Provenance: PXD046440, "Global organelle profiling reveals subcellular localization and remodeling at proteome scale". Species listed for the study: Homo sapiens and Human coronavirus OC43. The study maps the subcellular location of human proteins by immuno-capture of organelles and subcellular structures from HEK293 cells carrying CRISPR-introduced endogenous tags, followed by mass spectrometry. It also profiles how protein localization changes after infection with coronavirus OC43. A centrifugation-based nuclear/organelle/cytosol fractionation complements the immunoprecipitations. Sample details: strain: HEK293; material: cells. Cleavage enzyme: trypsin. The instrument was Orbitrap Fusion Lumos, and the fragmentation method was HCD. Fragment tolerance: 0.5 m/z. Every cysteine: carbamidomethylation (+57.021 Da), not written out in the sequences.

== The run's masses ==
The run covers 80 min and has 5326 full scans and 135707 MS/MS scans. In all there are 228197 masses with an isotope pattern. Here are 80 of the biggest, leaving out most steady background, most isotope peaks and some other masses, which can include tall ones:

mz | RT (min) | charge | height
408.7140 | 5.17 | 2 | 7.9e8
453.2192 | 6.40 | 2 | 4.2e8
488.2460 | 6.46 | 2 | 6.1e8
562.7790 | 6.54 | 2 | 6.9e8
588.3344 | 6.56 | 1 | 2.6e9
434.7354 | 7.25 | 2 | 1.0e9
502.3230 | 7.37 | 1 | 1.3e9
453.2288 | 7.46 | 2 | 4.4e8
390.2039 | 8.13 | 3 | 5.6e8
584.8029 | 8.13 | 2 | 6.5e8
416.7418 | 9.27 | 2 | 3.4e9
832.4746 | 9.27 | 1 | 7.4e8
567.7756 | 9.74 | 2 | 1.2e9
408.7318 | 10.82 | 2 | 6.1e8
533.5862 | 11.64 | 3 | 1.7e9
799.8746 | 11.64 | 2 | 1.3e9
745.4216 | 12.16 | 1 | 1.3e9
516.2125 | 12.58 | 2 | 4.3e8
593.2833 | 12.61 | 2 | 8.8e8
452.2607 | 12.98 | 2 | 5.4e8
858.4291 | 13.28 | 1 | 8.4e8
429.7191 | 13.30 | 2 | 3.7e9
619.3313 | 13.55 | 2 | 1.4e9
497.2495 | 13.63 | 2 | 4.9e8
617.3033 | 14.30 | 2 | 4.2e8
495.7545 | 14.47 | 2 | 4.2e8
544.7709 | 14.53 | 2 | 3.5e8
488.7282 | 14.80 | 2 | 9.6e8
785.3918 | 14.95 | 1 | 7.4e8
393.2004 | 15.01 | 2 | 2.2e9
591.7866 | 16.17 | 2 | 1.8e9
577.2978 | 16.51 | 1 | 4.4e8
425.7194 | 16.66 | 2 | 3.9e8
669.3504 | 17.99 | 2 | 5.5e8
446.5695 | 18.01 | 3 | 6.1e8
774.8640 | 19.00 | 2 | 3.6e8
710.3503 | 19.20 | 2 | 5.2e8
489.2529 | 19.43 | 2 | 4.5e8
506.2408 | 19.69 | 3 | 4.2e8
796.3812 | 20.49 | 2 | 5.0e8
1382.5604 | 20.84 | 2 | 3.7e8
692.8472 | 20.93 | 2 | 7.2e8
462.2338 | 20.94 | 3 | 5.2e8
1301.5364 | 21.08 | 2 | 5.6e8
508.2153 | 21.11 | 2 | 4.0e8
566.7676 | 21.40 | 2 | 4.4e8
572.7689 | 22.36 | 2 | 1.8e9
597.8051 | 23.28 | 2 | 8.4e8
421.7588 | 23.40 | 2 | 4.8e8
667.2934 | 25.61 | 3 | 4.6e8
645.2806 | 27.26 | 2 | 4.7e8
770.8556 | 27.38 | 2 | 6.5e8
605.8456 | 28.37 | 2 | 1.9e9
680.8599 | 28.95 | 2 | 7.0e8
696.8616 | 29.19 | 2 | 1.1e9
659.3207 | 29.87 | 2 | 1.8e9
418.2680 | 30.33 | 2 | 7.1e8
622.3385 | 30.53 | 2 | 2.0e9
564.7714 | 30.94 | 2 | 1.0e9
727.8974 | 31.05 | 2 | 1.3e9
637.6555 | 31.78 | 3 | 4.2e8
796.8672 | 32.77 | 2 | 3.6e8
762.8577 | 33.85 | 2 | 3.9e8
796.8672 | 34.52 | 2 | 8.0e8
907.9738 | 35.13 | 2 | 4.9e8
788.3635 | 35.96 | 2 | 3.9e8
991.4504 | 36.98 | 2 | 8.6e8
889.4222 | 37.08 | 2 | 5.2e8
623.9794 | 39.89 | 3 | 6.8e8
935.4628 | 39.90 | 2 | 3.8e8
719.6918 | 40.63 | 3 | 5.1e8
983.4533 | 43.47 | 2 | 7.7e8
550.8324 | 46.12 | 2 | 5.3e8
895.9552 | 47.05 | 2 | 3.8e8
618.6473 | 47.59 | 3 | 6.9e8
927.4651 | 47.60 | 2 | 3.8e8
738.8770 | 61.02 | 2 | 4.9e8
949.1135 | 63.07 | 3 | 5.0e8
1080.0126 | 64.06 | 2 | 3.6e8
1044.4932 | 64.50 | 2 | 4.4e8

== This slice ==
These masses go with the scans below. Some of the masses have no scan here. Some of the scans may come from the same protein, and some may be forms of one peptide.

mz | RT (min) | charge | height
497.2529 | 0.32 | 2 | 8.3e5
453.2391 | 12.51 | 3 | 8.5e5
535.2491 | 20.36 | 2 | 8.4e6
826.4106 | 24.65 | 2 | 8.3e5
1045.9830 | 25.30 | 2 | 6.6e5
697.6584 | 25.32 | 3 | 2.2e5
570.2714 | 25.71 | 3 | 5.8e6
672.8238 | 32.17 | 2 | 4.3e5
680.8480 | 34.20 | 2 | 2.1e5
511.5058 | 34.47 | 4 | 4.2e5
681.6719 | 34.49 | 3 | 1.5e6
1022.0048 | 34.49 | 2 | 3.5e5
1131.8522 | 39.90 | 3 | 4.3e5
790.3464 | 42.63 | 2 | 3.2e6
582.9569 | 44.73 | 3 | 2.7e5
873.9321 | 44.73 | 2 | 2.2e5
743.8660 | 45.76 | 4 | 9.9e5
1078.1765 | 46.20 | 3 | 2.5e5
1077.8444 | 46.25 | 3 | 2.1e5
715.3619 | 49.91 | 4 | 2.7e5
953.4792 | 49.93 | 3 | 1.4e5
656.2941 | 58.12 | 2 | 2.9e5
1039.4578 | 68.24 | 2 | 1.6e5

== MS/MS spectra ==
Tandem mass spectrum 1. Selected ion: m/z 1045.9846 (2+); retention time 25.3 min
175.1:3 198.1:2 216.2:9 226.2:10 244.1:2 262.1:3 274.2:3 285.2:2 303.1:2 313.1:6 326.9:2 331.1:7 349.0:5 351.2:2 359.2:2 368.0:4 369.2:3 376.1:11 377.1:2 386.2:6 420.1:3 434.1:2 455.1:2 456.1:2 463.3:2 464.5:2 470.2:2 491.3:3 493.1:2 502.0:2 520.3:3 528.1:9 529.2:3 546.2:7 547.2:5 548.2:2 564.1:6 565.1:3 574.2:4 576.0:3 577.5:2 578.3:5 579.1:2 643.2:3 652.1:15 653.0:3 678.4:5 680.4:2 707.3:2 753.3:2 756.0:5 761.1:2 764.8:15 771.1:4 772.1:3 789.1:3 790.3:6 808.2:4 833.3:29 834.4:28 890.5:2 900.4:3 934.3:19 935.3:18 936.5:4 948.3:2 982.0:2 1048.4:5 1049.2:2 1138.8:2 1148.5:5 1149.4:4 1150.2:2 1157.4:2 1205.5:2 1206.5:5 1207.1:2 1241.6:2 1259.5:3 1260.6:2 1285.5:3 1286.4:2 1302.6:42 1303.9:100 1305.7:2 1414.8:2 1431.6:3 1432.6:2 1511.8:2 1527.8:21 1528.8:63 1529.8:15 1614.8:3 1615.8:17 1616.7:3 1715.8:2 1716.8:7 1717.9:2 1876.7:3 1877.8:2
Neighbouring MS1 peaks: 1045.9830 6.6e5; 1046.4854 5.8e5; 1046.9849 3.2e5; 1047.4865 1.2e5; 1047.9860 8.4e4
Labelled peaks:
175.1	y1
274.2	y2
491.3	y4
578.3	y5
833.3	y8
934.3	y9
1148.5	y11
1302.6	y13
652.1	y13++
1527.8	y15
764.8	y15++
1614.8	y16
216.2	b2
376.1	b3
564.1	b5
789.1	b7
1157.4	b11
198.1	b2-H2O
359.2	b3-NH3
546.2	b5-H2O
643.2	b6-H2O
1241.6	b12-NH3
377.1	b3 M+1
565.1	b5 M+1
1149.4	y11 M+1
Sequence: SQCTSPQPGTITPSASGCVR
ID confidence: 99%
Source protein: Storkhead-box protein 2 (STOX2, Q9P2F5)

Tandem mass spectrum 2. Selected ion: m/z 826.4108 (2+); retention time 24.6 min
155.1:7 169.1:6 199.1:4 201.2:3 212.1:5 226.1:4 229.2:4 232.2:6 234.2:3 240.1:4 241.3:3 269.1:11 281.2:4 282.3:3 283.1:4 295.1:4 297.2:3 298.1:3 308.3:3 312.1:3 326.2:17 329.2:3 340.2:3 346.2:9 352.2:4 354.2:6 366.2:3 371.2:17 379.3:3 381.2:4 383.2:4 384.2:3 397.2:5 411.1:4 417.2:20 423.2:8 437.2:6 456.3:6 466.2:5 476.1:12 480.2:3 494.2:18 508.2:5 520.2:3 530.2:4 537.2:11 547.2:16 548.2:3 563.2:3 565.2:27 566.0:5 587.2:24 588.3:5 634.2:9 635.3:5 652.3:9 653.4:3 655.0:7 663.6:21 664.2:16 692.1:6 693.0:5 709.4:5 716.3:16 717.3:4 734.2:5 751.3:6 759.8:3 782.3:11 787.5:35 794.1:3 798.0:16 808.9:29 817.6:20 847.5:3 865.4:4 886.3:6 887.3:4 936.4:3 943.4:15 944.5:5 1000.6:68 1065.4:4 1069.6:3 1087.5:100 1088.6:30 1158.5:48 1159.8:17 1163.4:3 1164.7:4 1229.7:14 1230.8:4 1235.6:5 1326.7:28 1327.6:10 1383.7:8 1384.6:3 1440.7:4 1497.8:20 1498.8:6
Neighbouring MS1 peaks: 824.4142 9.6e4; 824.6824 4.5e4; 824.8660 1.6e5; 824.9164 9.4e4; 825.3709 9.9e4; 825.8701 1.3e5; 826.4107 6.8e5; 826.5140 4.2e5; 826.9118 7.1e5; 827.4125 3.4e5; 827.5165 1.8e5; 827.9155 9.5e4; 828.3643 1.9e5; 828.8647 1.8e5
Labelled peaks:
232.2	y2
346.2	y3
417.2	y4
530.2	y5
587.2	y6
716.3	y7
787.5	y8
886.3	y9
943.4	y10
1000.6	y11
1087.5	y12
1158.5	y13
1229.7	y14
1326.7	y15
1383.7	y16
1440.7	y17
1497.8	y18
798.0	y19++
155.1	b2
212.1	b3
269.1	b4
326.2	b5
423.2	b6
494.2	b7
565.2	b8
652.3	b9
709.4	b10
865.4	b12
936.4	b13
1065.4	b14
1235.6	b16
329.2	y3-NH3
1069.6	y12-H2O
476.1	b7-H2O
547.2	b8-H2O
634.2	b9-H2O
298.1	a5
466.2	a7
537.2	a8
817.6	precursor-H2O++
588.3	y6 M+1
653.4	b9 M+1
717.3	y7 M+1
887.3	y9 M+1
944.5	y10 M+1
1088.6	y12 M+1
1230.8	y14 M+1
1327.6	y15 M+1
1384.6	y16 M+1
1498.8	y18 M+1
Sequence: GPGGGPAASGGVAEGIANGR
ID confidence: 99%
Source protein: Storkhead-box protein 2 (STOX2, Q9P2F5)

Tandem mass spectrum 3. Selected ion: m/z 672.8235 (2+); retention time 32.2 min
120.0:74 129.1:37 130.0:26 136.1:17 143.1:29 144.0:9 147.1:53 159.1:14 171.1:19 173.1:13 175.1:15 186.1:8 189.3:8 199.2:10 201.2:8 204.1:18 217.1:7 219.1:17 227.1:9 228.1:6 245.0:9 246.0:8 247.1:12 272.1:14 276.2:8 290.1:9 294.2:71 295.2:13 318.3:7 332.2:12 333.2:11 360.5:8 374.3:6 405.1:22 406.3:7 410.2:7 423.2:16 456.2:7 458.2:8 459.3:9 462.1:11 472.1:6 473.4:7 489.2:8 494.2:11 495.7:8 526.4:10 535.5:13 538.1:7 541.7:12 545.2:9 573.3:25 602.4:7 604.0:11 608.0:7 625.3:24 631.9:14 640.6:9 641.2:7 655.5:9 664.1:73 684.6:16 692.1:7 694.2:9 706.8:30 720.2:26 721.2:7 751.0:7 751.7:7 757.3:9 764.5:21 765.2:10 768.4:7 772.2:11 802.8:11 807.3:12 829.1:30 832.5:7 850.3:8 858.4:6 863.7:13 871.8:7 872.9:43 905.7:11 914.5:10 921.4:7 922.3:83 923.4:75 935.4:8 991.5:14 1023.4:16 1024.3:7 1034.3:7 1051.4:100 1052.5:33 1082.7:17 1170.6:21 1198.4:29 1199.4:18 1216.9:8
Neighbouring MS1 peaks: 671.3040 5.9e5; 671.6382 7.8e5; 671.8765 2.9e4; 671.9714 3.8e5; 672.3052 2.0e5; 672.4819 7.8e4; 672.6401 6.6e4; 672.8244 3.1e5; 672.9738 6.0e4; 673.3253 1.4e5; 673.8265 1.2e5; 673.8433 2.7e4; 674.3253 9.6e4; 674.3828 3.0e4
Labelled peaks:
147.1	y1
294.2	y2
423.2	y3
538.1	y4
625.3	y5
772.2	y6
272.1	b2
573.3	b5
720.2	b6
807.3	b7
922.3	b8
1051.4	b9
1198.4	b10
276.2	y2-H2O
405.1	y3-H2O
1034.3	b9-NH3
129.1	a1 or y1-H2O
1170.6	y10-H2O or a10
664.1	precursor-H2O++
120.0	F immonium
721.2	b6 M+1
1052.5	b9 M+1
1199.4	b10 M+1
Sequence: RDTSLFSDEFK
ID confidence: 99%
Source protein: Disintegrin and metalloproteinase domain-containing protein 10 (ADAM10, O14672)

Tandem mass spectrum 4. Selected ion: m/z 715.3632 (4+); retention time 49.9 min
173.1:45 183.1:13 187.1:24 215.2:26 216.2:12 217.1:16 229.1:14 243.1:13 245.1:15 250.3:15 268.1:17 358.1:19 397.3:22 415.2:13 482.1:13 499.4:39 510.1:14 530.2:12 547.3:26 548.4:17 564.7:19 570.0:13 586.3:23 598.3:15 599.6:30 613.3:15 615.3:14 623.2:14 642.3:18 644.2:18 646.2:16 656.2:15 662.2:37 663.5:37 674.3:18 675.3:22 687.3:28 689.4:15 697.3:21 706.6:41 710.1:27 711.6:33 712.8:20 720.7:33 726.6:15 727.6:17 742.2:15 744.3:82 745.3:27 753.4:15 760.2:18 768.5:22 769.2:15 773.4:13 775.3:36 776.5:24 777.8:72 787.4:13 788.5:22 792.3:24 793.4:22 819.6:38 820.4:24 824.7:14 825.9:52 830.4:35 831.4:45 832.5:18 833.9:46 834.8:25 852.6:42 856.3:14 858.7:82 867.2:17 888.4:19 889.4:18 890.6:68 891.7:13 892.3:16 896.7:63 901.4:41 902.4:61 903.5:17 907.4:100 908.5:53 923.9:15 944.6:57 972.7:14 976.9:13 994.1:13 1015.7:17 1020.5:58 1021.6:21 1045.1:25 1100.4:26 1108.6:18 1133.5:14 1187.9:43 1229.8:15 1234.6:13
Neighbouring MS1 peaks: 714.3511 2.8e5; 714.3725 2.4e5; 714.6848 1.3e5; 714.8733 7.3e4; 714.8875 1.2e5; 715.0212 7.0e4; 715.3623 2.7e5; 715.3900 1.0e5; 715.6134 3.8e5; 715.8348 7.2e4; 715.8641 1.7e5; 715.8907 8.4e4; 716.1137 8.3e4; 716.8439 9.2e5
Labelled peaks:
499.4	y4
586.3	y5
687.3	y6
907.4	y8
1020.5	y9
1133.5	y10
1234.6	y11
944.6	y16++
994.1	y17++
1229.8	y21++
858.7	y22+++
173.1	b2
530.2	b5
598.3	b11++
268.1	b3-H2O
753.4	b7-H2O
744.3	y7 or b13++
1108.6	y19++ or b10
908.5	y8 M+1
1021.6	y9 M+1
Sequence: ATLDEIQTVHSEYHTLLYGTSPLNR
ID confidence: 99%
Source protein: Histone deacetylase 5 (HDAC5, Q9UQL6)

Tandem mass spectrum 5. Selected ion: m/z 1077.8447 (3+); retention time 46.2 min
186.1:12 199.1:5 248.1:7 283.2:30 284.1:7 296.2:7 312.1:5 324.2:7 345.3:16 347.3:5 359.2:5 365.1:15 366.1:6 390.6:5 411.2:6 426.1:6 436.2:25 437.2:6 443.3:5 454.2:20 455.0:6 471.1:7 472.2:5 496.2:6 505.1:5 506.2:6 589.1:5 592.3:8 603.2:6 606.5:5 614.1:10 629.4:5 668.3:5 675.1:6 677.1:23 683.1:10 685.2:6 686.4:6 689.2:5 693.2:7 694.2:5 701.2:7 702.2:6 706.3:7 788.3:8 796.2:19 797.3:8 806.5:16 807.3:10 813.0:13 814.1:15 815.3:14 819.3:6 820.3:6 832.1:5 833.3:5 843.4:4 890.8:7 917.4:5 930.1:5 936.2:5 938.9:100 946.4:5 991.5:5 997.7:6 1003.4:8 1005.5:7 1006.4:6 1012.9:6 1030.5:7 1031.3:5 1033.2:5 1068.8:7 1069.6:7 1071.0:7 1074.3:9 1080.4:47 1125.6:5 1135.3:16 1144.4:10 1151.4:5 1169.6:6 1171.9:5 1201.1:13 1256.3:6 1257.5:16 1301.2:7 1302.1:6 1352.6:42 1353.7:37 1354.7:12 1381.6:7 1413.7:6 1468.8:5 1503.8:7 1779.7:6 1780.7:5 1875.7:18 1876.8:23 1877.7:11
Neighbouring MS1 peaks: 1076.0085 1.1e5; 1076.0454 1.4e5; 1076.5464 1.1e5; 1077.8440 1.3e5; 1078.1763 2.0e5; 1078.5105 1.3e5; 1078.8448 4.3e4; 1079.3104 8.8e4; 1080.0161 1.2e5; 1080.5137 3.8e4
Labelled peaks:
248.1	y2
345.3	y3
505.1	y4
592.3	y5
706.3	y6
819.3	y7
1005.5	y9
1352.6	y12
677.1	y12++
1875.7	y17
938.9	y17++
1144.4	y21++
1257.5	y23++
1074.3	b10
1135.3	y21-H2O++
296.2	b3-H2O
454.2	b5-H2O
614.1	b6-H2O
701.2	b7-H2O
199.1	a2
455.0	b5-H2O M+1
1353.7	y12 M+1
1876.8	y17 M+1
Sequence: EPSSACSLLEPGKPPESLPSYGELNSCPTK
ID confidence: 99%
Source protein: Storkhead-box protein 2 (STOX2, Q9P2F5)

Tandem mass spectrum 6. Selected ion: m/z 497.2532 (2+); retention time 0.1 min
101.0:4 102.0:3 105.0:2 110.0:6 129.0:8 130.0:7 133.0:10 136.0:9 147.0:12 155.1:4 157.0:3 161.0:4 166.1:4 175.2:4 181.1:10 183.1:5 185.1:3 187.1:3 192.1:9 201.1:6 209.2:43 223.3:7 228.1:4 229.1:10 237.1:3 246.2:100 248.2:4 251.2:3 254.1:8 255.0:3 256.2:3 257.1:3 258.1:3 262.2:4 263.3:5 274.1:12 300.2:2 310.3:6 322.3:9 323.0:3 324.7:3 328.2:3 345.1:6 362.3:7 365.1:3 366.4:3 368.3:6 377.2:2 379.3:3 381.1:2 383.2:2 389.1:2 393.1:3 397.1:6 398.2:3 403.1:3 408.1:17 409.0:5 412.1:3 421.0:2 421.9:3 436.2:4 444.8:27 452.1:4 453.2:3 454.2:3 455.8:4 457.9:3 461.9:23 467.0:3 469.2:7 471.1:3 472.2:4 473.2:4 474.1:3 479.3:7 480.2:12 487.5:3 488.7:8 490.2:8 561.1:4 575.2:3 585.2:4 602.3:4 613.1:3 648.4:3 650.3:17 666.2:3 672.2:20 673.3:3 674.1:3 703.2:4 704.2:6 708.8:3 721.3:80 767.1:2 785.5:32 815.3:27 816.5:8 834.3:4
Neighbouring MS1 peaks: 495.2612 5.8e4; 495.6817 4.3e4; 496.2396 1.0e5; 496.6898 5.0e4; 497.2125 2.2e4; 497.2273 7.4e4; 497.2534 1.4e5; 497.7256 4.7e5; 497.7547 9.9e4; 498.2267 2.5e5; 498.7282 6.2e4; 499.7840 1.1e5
Labelled peaks:
147.0	y1
310.3	y2
785.5	y7
461.9	y8++
209.2	b2
322.3	b3
181.1	a2
Sequence: AHISSTSYK
ID confidence: 99%
Source protein: Storkhead-box protein 2 (STOX2, Q9P2F5)

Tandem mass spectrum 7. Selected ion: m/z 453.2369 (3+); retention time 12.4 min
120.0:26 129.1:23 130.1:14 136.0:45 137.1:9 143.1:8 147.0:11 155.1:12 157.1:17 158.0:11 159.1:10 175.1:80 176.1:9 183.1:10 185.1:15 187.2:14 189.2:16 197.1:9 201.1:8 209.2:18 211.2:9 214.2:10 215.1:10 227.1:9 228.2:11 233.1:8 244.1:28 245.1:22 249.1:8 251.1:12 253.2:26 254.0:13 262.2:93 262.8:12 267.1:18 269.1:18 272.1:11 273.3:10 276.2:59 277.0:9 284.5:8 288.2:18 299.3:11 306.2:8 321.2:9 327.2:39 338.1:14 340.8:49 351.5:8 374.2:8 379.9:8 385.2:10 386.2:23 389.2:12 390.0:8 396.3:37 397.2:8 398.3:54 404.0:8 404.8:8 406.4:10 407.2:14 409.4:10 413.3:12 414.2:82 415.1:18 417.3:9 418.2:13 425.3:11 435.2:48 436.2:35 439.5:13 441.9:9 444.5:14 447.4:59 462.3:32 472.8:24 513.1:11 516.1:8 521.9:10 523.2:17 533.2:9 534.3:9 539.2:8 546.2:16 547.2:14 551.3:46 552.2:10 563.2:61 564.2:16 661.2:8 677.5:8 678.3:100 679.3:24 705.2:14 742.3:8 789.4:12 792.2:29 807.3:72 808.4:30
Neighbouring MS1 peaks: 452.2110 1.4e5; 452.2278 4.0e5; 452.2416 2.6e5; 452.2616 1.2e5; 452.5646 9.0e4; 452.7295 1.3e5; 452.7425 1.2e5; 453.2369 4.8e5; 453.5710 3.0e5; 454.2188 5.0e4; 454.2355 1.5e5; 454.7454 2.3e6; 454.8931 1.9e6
Labelled peaks:
175.1	y1
288.2	y2
435.2	y3
563.2	y4
678.3	y5
807.3	y6
472.8	y7++
327.2	b3
414.2	b4
551.3	b5
276.2	b5++
340.8	b6++
398.3	b7++
462.3	b8++
418.2	y3-NH3
546.2	y4-NH3
661.2	y5-NH3
129.1	a1
447.4	precursor-H2O+++
120.0	F immonium
415.1	b4 M+1
552.2	b5 M+1
564.2	y4 M+1
679.3	y5 M+1
808.4	y6 M+1
Sequence: RAVSHEDQFLR
ID confidence: 99%
Source protein: Disintegrin and metalloproteinase domain-containing protein 10 (ADAM10, O14672)

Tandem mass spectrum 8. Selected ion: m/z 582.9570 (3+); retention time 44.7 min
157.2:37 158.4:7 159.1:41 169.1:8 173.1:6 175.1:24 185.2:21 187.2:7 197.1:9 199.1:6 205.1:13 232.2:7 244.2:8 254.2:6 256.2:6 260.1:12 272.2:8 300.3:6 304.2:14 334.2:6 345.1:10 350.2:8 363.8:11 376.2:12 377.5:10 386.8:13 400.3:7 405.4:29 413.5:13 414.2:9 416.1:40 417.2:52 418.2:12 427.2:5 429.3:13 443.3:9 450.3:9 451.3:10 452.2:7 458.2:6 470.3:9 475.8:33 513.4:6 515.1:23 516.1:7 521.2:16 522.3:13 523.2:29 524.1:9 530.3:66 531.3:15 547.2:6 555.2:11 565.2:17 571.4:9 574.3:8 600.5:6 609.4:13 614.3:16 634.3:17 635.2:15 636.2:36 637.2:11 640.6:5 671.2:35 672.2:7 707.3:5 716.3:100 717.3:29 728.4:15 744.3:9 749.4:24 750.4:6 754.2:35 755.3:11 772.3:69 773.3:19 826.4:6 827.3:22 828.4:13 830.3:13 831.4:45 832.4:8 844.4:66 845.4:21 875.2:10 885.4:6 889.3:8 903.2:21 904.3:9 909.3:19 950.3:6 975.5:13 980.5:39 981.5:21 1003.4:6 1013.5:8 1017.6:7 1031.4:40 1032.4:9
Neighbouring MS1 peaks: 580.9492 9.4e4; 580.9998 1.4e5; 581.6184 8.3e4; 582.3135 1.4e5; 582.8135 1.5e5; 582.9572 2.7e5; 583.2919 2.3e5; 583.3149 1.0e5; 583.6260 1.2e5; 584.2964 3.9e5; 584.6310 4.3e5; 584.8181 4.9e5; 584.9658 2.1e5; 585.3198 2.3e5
Labelled peaks:
175.1	y1
304.2	y2
417.2	y3
530.3	y4
716.3	y5
844.4	y6
975.5	y7
515.1	b4
614.3	b5
671.2	b6
772.3	b7
386.8	b7++
1031.4	b9
609.4	b10++
826.4	y6-H2O
885.4	b8-H2O
443.3	b8-H2O++
159.1	W immonium
418.2	y3 M+1
516.1	b4 M+1
531.3	y4 M+1
672.2	b6 M+1
717.3	y5 M+1
773.3	b7 M+1
845.4	y6 M+1
1032.4	b9 M+1
Sequence: NREDVGTMQWLLER
ID confidence: 99%
Source protein: Storkhead-box protein 2 (STOX2, Q9P2F5)

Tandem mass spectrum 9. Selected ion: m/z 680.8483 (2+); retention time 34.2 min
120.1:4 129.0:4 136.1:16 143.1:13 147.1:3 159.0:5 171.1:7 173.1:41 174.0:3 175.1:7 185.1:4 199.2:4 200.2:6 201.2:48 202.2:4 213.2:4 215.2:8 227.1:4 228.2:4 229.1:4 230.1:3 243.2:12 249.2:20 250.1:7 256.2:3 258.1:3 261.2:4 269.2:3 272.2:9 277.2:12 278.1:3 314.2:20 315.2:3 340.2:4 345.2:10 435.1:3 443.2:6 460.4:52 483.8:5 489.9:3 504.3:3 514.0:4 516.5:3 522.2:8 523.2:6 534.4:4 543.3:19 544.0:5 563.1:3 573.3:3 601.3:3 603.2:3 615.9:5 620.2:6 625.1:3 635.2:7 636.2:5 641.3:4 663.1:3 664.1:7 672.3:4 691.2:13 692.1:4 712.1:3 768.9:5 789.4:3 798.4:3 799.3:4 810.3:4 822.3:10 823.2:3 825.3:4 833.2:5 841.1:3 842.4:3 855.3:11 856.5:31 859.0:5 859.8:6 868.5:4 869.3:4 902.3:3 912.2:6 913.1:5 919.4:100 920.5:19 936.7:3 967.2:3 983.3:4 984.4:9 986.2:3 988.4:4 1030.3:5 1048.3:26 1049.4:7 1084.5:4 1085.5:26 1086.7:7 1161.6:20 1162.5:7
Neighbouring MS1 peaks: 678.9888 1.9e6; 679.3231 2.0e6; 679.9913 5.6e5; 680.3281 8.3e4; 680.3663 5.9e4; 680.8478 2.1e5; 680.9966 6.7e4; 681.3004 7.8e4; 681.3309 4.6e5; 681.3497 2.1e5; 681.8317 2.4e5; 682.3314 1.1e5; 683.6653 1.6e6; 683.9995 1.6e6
Labelled peaks:
175.1	y1
272.2	y2
435.1	y3
522.2	y4
798.4	y6
855.3	y7
1084.5	y9
543.3	y9++
277.2	b2
504.3	y4-H2O
822.3	b7-NH3
249.2	a2
136.1	Y immonium
823.2	b7-NH3 M+1
Sequence: LYTQGYISYPR
ID confidence: 90%
Source protein: DNA topoisomerase 3-alpha (TOP3A, Q13472) (or a close relative)

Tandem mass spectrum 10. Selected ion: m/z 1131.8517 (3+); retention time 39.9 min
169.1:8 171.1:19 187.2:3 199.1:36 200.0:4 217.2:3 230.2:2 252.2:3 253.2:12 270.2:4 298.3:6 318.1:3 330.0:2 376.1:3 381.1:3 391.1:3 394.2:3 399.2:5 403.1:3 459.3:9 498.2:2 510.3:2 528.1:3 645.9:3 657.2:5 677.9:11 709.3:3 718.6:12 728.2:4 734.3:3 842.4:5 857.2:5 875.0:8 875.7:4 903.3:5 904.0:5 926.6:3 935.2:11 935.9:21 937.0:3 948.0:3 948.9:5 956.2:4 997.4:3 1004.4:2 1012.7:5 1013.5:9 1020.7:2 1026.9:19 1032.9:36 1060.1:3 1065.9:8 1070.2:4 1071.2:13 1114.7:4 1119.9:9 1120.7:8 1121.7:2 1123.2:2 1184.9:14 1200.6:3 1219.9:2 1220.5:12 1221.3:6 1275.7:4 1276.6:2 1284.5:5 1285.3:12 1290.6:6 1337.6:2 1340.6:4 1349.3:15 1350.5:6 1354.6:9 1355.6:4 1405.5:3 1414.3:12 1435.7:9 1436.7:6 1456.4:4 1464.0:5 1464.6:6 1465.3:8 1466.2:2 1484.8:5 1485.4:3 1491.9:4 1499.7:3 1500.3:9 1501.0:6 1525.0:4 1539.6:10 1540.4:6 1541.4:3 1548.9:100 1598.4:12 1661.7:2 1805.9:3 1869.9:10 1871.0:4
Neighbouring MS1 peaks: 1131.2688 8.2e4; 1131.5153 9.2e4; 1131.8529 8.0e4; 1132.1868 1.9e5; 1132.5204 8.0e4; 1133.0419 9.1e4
Labelled peaks:
459.3	y3
1032.9	y8
1119.9	y9
875.7	y15++
1013.5	y17++
1071.2	y18++
1184.9	y20++
1220.5	y21++
1285.3	y22++
1414.3	y24++
1500.3	y26++
1548.9	y27++
1598.4	y28++
1065.9	y28+++
199.1	b2
298.3	b3
171.1	a2
Sequence: VVVPATEEEAEVDEFPTDGEMSAQ(deam)EEDRRK
ID confidence: 80%
Alternative assignments: something else - 20%
Source protein: Pescadillo homolog (PES1, O00541), if the peptide is right

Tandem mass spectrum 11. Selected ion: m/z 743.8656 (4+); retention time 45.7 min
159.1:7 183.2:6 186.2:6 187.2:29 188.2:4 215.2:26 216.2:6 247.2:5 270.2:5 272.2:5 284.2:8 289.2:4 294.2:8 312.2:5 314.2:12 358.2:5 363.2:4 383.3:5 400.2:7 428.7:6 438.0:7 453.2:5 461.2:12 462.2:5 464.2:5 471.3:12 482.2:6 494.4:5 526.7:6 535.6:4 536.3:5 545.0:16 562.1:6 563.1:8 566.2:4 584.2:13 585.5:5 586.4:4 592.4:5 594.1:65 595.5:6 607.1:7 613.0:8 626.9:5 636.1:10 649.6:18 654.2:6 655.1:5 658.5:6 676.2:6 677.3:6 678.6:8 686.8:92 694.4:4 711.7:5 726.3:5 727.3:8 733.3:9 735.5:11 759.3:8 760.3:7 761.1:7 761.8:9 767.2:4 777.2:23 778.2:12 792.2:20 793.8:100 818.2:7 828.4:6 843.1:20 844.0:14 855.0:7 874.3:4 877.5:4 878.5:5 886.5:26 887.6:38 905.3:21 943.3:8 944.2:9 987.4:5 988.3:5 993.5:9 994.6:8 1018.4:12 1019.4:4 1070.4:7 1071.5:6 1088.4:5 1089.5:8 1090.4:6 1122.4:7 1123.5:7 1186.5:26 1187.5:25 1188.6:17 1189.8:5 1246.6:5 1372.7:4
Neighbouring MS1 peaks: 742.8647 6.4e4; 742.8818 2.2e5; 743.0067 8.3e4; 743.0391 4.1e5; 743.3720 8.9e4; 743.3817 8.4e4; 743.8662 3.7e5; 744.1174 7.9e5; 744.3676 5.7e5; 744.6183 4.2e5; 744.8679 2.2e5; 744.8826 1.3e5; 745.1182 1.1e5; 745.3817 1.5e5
Labelled peaks: no ion series assigned
Sequence: no reliable match

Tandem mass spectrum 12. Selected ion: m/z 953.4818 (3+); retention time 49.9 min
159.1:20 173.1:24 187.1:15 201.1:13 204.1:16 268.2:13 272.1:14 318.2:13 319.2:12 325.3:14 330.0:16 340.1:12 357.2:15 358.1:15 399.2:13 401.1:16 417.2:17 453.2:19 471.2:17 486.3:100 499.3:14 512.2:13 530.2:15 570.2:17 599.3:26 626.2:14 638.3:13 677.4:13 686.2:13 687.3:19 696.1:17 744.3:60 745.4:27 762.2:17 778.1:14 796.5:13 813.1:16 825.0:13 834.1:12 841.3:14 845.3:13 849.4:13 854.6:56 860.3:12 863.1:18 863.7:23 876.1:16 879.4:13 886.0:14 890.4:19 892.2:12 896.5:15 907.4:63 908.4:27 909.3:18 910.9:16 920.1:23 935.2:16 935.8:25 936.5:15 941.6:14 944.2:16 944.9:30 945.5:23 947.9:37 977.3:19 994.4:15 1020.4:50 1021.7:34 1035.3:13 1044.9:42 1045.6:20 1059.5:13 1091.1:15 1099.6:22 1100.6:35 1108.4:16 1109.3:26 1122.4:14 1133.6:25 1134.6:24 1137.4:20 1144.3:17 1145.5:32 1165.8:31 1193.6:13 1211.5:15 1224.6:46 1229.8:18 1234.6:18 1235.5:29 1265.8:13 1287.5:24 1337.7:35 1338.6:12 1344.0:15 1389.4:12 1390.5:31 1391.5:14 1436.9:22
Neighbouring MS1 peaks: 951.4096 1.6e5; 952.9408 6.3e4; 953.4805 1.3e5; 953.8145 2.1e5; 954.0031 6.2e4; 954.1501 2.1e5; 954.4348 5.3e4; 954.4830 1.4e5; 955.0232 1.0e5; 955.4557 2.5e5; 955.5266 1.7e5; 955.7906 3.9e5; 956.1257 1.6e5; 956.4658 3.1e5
The same neutral mass as scan 4, in a different charge state and at about the same time. Shared peaks include that scan's y4, y6, y8, y9, y10, y11, y17++ and y21++.
Labelled peaks:
499.3	y4
687.3	y6
907.4	y8
1020.4	y9
1133.6	y10
1234.6	y11
876.1	y15++
994.4	y17++
1044.9	y18++
1229.8	y21++
1344.0	y23++
173.1	b2
401.1	b4
530.2	b5
486.3	b9++
813.1	b14++
920.1	b16++
272.1	y2-NH3
512.2	b5-H2O
854.6	b15-H2O++
910.9	b16-H2O++
744.3	y7 or b13++
1108.4	y19++ or b10
908.4	y8 M+1
Sequence: ATLDEIQTVHSEYHTLLYGTSPLNR
ID confidence: 99%
Source protein: Histone deacetylase 5 (HDAC5, Q9UQL6)

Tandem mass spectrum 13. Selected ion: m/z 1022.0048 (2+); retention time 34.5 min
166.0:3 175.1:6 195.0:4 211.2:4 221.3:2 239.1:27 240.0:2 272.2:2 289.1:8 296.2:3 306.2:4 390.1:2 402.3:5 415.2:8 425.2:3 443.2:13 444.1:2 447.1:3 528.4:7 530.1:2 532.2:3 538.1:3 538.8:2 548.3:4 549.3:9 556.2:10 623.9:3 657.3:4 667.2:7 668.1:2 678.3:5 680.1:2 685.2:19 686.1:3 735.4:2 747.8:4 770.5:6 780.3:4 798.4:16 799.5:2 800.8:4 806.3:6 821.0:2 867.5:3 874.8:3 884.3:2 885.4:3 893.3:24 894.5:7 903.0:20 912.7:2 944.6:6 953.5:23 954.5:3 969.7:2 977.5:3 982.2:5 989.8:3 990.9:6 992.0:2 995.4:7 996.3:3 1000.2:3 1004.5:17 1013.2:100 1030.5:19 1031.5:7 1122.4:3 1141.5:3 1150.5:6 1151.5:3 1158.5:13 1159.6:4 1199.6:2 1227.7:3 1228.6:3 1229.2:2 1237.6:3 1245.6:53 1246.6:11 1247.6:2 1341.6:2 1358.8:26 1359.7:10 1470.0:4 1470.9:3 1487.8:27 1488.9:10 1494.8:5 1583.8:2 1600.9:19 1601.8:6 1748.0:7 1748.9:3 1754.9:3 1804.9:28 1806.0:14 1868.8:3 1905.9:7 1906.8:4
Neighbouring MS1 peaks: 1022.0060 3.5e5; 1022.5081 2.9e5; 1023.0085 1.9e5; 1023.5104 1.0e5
Labelled peaks:
175.1	y1
289.1	y2
402.3	y3
549.3	y4
678.3	y5
806.3	y6
893.3	y7
1030.5	y8
1158.5	y9
1245.6	y10
1358.8	y11
1487.8	y12
1600.9	y13
1748.0	y14
1804.9	y15
903.0	y15++
1905.9	y16
953.5	y16++
239.1	b2
296.2	b3
443.2	b4
556.2	b5
685.2	b6
798.4	b7
885.4	b8
1150.5	b10
1237.6	b11
1494.8	b13
1754.9	b15
1868.8	b16
272.2	y2-NH3
532.2	y4-NH3
1141.5	y9-NH3
1228.6	y10-NH3
1341.6	y11-NH3
1583.8	y13-NH3
425.2	b4-H2O
867.5	b8-H2O
211.2	a2
415.2	a4
528.4	a5
657.3	a6
770.5	a7
1013.2	precursor-H2O++
444.1	b4 M+1
686.1	b6 M+1
799.5	b7 M+1
1031.5	y8 M+1
1151.5	b10 M+1
1159.6	y9 M+1
1246.6	y10 M+1
1359.7	y11 M+1
1488.9	y12 M+1
1601.8	y13 M+1
1748.9	y14 M+1
1806.0	y15 M+1
1906.8	y16 M+1
Sequence: HTGFLEISQHSQEFINR
ID confidence: 99%
Source protein: tRNA methyltransferase 10 homolog C (TRMT10C, Q7L0Y3)

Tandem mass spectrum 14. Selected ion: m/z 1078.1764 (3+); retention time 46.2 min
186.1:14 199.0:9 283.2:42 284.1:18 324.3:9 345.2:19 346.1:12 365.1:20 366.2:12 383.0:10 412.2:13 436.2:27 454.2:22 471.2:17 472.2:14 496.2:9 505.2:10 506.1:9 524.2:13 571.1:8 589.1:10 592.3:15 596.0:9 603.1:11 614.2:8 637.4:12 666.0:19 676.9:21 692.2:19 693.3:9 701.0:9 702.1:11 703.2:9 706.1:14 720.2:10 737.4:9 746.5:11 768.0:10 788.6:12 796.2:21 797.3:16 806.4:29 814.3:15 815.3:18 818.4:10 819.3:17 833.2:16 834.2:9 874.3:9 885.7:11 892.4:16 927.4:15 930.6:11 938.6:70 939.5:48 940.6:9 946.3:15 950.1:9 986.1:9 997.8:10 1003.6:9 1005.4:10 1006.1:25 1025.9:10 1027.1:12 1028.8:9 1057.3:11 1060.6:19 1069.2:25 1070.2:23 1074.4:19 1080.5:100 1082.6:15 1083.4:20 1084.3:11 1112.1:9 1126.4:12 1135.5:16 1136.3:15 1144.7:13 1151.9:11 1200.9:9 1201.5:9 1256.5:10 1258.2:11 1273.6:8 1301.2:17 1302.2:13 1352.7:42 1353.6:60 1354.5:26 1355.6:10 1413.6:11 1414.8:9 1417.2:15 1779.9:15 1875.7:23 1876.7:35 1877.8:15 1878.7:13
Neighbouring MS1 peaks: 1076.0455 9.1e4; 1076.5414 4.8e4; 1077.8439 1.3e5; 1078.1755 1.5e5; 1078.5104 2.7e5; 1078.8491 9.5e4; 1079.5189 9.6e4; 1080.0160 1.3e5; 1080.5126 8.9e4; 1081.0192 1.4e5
Labelled peaks: no ion series assigned
Sequence: none found

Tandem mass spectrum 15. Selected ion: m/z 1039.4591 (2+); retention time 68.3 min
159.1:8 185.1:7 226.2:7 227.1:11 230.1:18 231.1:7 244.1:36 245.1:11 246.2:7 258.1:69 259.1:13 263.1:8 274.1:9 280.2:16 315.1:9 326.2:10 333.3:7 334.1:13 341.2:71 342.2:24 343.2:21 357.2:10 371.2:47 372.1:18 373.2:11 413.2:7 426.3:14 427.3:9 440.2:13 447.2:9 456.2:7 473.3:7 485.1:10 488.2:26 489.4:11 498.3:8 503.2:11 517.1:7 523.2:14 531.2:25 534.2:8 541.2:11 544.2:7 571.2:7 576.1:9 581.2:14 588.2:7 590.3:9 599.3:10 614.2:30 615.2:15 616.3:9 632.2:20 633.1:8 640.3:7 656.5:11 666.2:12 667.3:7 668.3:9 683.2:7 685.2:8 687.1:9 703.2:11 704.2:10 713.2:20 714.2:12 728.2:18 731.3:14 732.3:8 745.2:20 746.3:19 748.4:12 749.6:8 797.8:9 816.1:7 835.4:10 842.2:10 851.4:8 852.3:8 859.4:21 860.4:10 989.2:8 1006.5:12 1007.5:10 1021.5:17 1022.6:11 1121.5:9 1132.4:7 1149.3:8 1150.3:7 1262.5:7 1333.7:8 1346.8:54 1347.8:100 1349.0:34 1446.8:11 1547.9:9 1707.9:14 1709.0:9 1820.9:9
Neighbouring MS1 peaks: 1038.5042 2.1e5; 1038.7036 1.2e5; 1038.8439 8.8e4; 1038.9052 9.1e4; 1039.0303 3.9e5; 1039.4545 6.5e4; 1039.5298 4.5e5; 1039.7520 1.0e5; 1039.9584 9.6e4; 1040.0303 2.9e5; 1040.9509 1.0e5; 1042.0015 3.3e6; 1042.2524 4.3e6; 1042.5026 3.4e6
Labelled peaks:
333.3	y2
447.2	y3
576.1	y4
835.4	y6
1021.5	y7
1149.3	y8
1262.5	y9
1333.7	y10
745.2	b6
816.1	b7
315.1	y2-H2O
1132.4	y8-NH3
485.1	b4-NH3
599.3	b5-NH3
728.2	b6-NH3
588.2	a5
159.1	W immonium
1022.6	y7 M+1
Sequence: (pyro)-QFNENEAIQWMQENWK
ID confidence: 90%
Source protein: Very long chain fatty acid elongase 6 (ELOVL6, Q9H5J4)

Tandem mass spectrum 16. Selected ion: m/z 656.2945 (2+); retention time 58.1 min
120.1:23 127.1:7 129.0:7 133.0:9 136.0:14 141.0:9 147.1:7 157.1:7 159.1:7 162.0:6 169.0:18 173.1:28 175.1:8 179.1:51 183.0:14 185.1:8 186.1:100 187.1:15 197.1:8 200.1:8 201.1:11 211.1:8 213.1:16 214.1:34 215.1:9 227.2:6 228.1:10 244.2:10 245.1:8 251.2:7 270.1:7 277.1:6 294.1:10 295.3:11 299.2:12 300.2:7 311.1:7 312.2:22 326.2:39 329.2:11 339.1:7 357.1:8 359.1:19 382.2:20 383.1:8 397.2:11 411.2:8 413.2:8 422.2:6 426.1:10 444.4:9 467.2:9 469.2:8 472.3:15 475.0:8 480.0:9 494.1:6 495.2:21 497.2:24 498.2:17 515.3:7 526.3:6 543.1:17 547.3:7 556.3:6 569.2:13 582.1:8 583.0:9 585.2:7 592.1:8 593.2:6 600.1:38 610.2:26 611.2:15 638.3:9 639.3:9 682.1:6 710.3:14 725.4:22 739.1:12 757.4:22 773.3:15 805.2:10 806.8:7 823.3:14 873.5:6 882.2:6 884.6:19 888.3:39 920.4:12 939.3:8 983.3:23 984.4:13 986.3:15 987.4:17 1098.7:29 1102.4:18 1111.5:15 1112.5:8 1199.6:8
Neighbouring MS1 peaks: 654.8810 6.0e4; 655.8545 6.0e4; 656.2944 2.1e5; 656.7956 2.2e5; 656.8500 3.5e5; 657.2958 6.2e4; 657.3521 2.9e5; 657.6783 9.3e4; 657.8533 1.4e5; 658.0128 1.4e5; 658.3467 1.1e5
Labelled peaks:
179.1	y1
326.2	y2
983.3	y7
214.1	b2
329.2	b3
426.1	b4
710.3	b6
162.0	y1-NH3
585.2	y4-NH3
197.1	b2-NH3
311.1	b3-H2O
312.2	b3-NH3
556.3	b5-NH3
186.1	a2
120.1	F immonium
136.0	Y immonium
984.4	y7 M+1
Sequence: NVDPFHIYFC
ID confidence: 99%
Source protein: tRNA methyltransferase 10 homolog C (TRMT10C, Q7L0Y3)

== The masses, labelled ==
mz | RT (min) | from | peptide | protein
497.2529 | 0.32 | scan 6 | AHISSTSYK | STOX2
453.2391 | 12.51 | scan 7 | RAVSHEDQFLR | ADAM10
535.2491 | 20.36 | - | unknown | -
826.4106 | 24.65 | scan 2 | GPGGGPAASGGVAEGIANGR | STOX2
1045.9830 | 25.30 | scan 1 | SQCTSPQPGTITPSASGCVR | STOX2
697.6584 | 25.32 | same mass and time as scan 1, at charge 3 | SQCTSPQPGTITPSASGCVR | STOX2
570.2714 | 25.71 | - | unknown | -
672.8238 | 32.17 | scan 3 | RDTSLFSDEFK | ADAM10
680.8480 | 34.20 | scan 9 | LYTQGYISYPR | TOP3A (or a close relative)
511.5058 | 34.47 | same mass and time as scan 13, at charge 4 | HTGFLEISQHSQEFINR | TRMT10C
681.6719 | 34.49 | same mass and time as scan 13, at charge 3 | HTGFLEISQHSQEFINR | TRMT10C
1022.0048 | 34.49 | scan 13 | HTGFLEISQHSQEFINR | TRMT10C
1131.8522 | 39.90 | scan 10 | VVVPATEEEAEVDEFPTDGEMSAQ(deam)EEDRRK (uncertain) | PES1, if the peptide is right
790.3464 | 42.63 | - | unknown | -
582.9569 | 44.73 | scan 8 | NREDVGTMQWLLER | STOX2
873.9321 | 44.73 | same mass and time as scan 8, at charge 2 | NREDVGTMQWLLER | STOX2
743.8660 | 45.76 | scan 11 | unknown | -
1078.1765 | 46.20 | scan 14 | unknown | -
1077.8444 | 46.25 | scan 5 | EPSSACSLLEPGKPPESLPSYGELNSCPTK | STOX2
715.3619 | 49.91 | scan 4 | ATLDEIQTVHSEYHTLLYGTSPLNR | HDAC5
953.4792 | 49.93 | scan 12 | ATLDEIQTVHSEYHTLLYGTSPLNR | HDAC5
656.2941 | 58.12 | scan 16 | NVDPFHIYFC | TRMT10C
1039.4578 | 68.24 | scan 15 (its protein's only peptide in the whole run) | (pyro)-QFNENEAIQWMQENWK | ELOVL6 (rests on one peptide)

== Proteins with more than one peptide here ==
- Scans 1, 2, 5, 6 and 8: 5 peptides of Storkhead-box protein 2 (STOX2, Q9P2F5). These scans cover residues 168-187, 544-552, 565-594, 660-679 and 795-808 of its 926 residues.
- Scans 3 and 7: 2 peptides of Disintegrin and metalloproteinase domain-containing protein 10 (ADAM10, O14672). These scans cover residues 51-61 and 77-87 of its 748 residues.
- Scans 13 and 16: 2 peptides of tRNA methyltransferase 10 homolog C (TRMT10C, Q7L0Y3). These scans cover residues 237-246 and 381-397 of its 403 residues.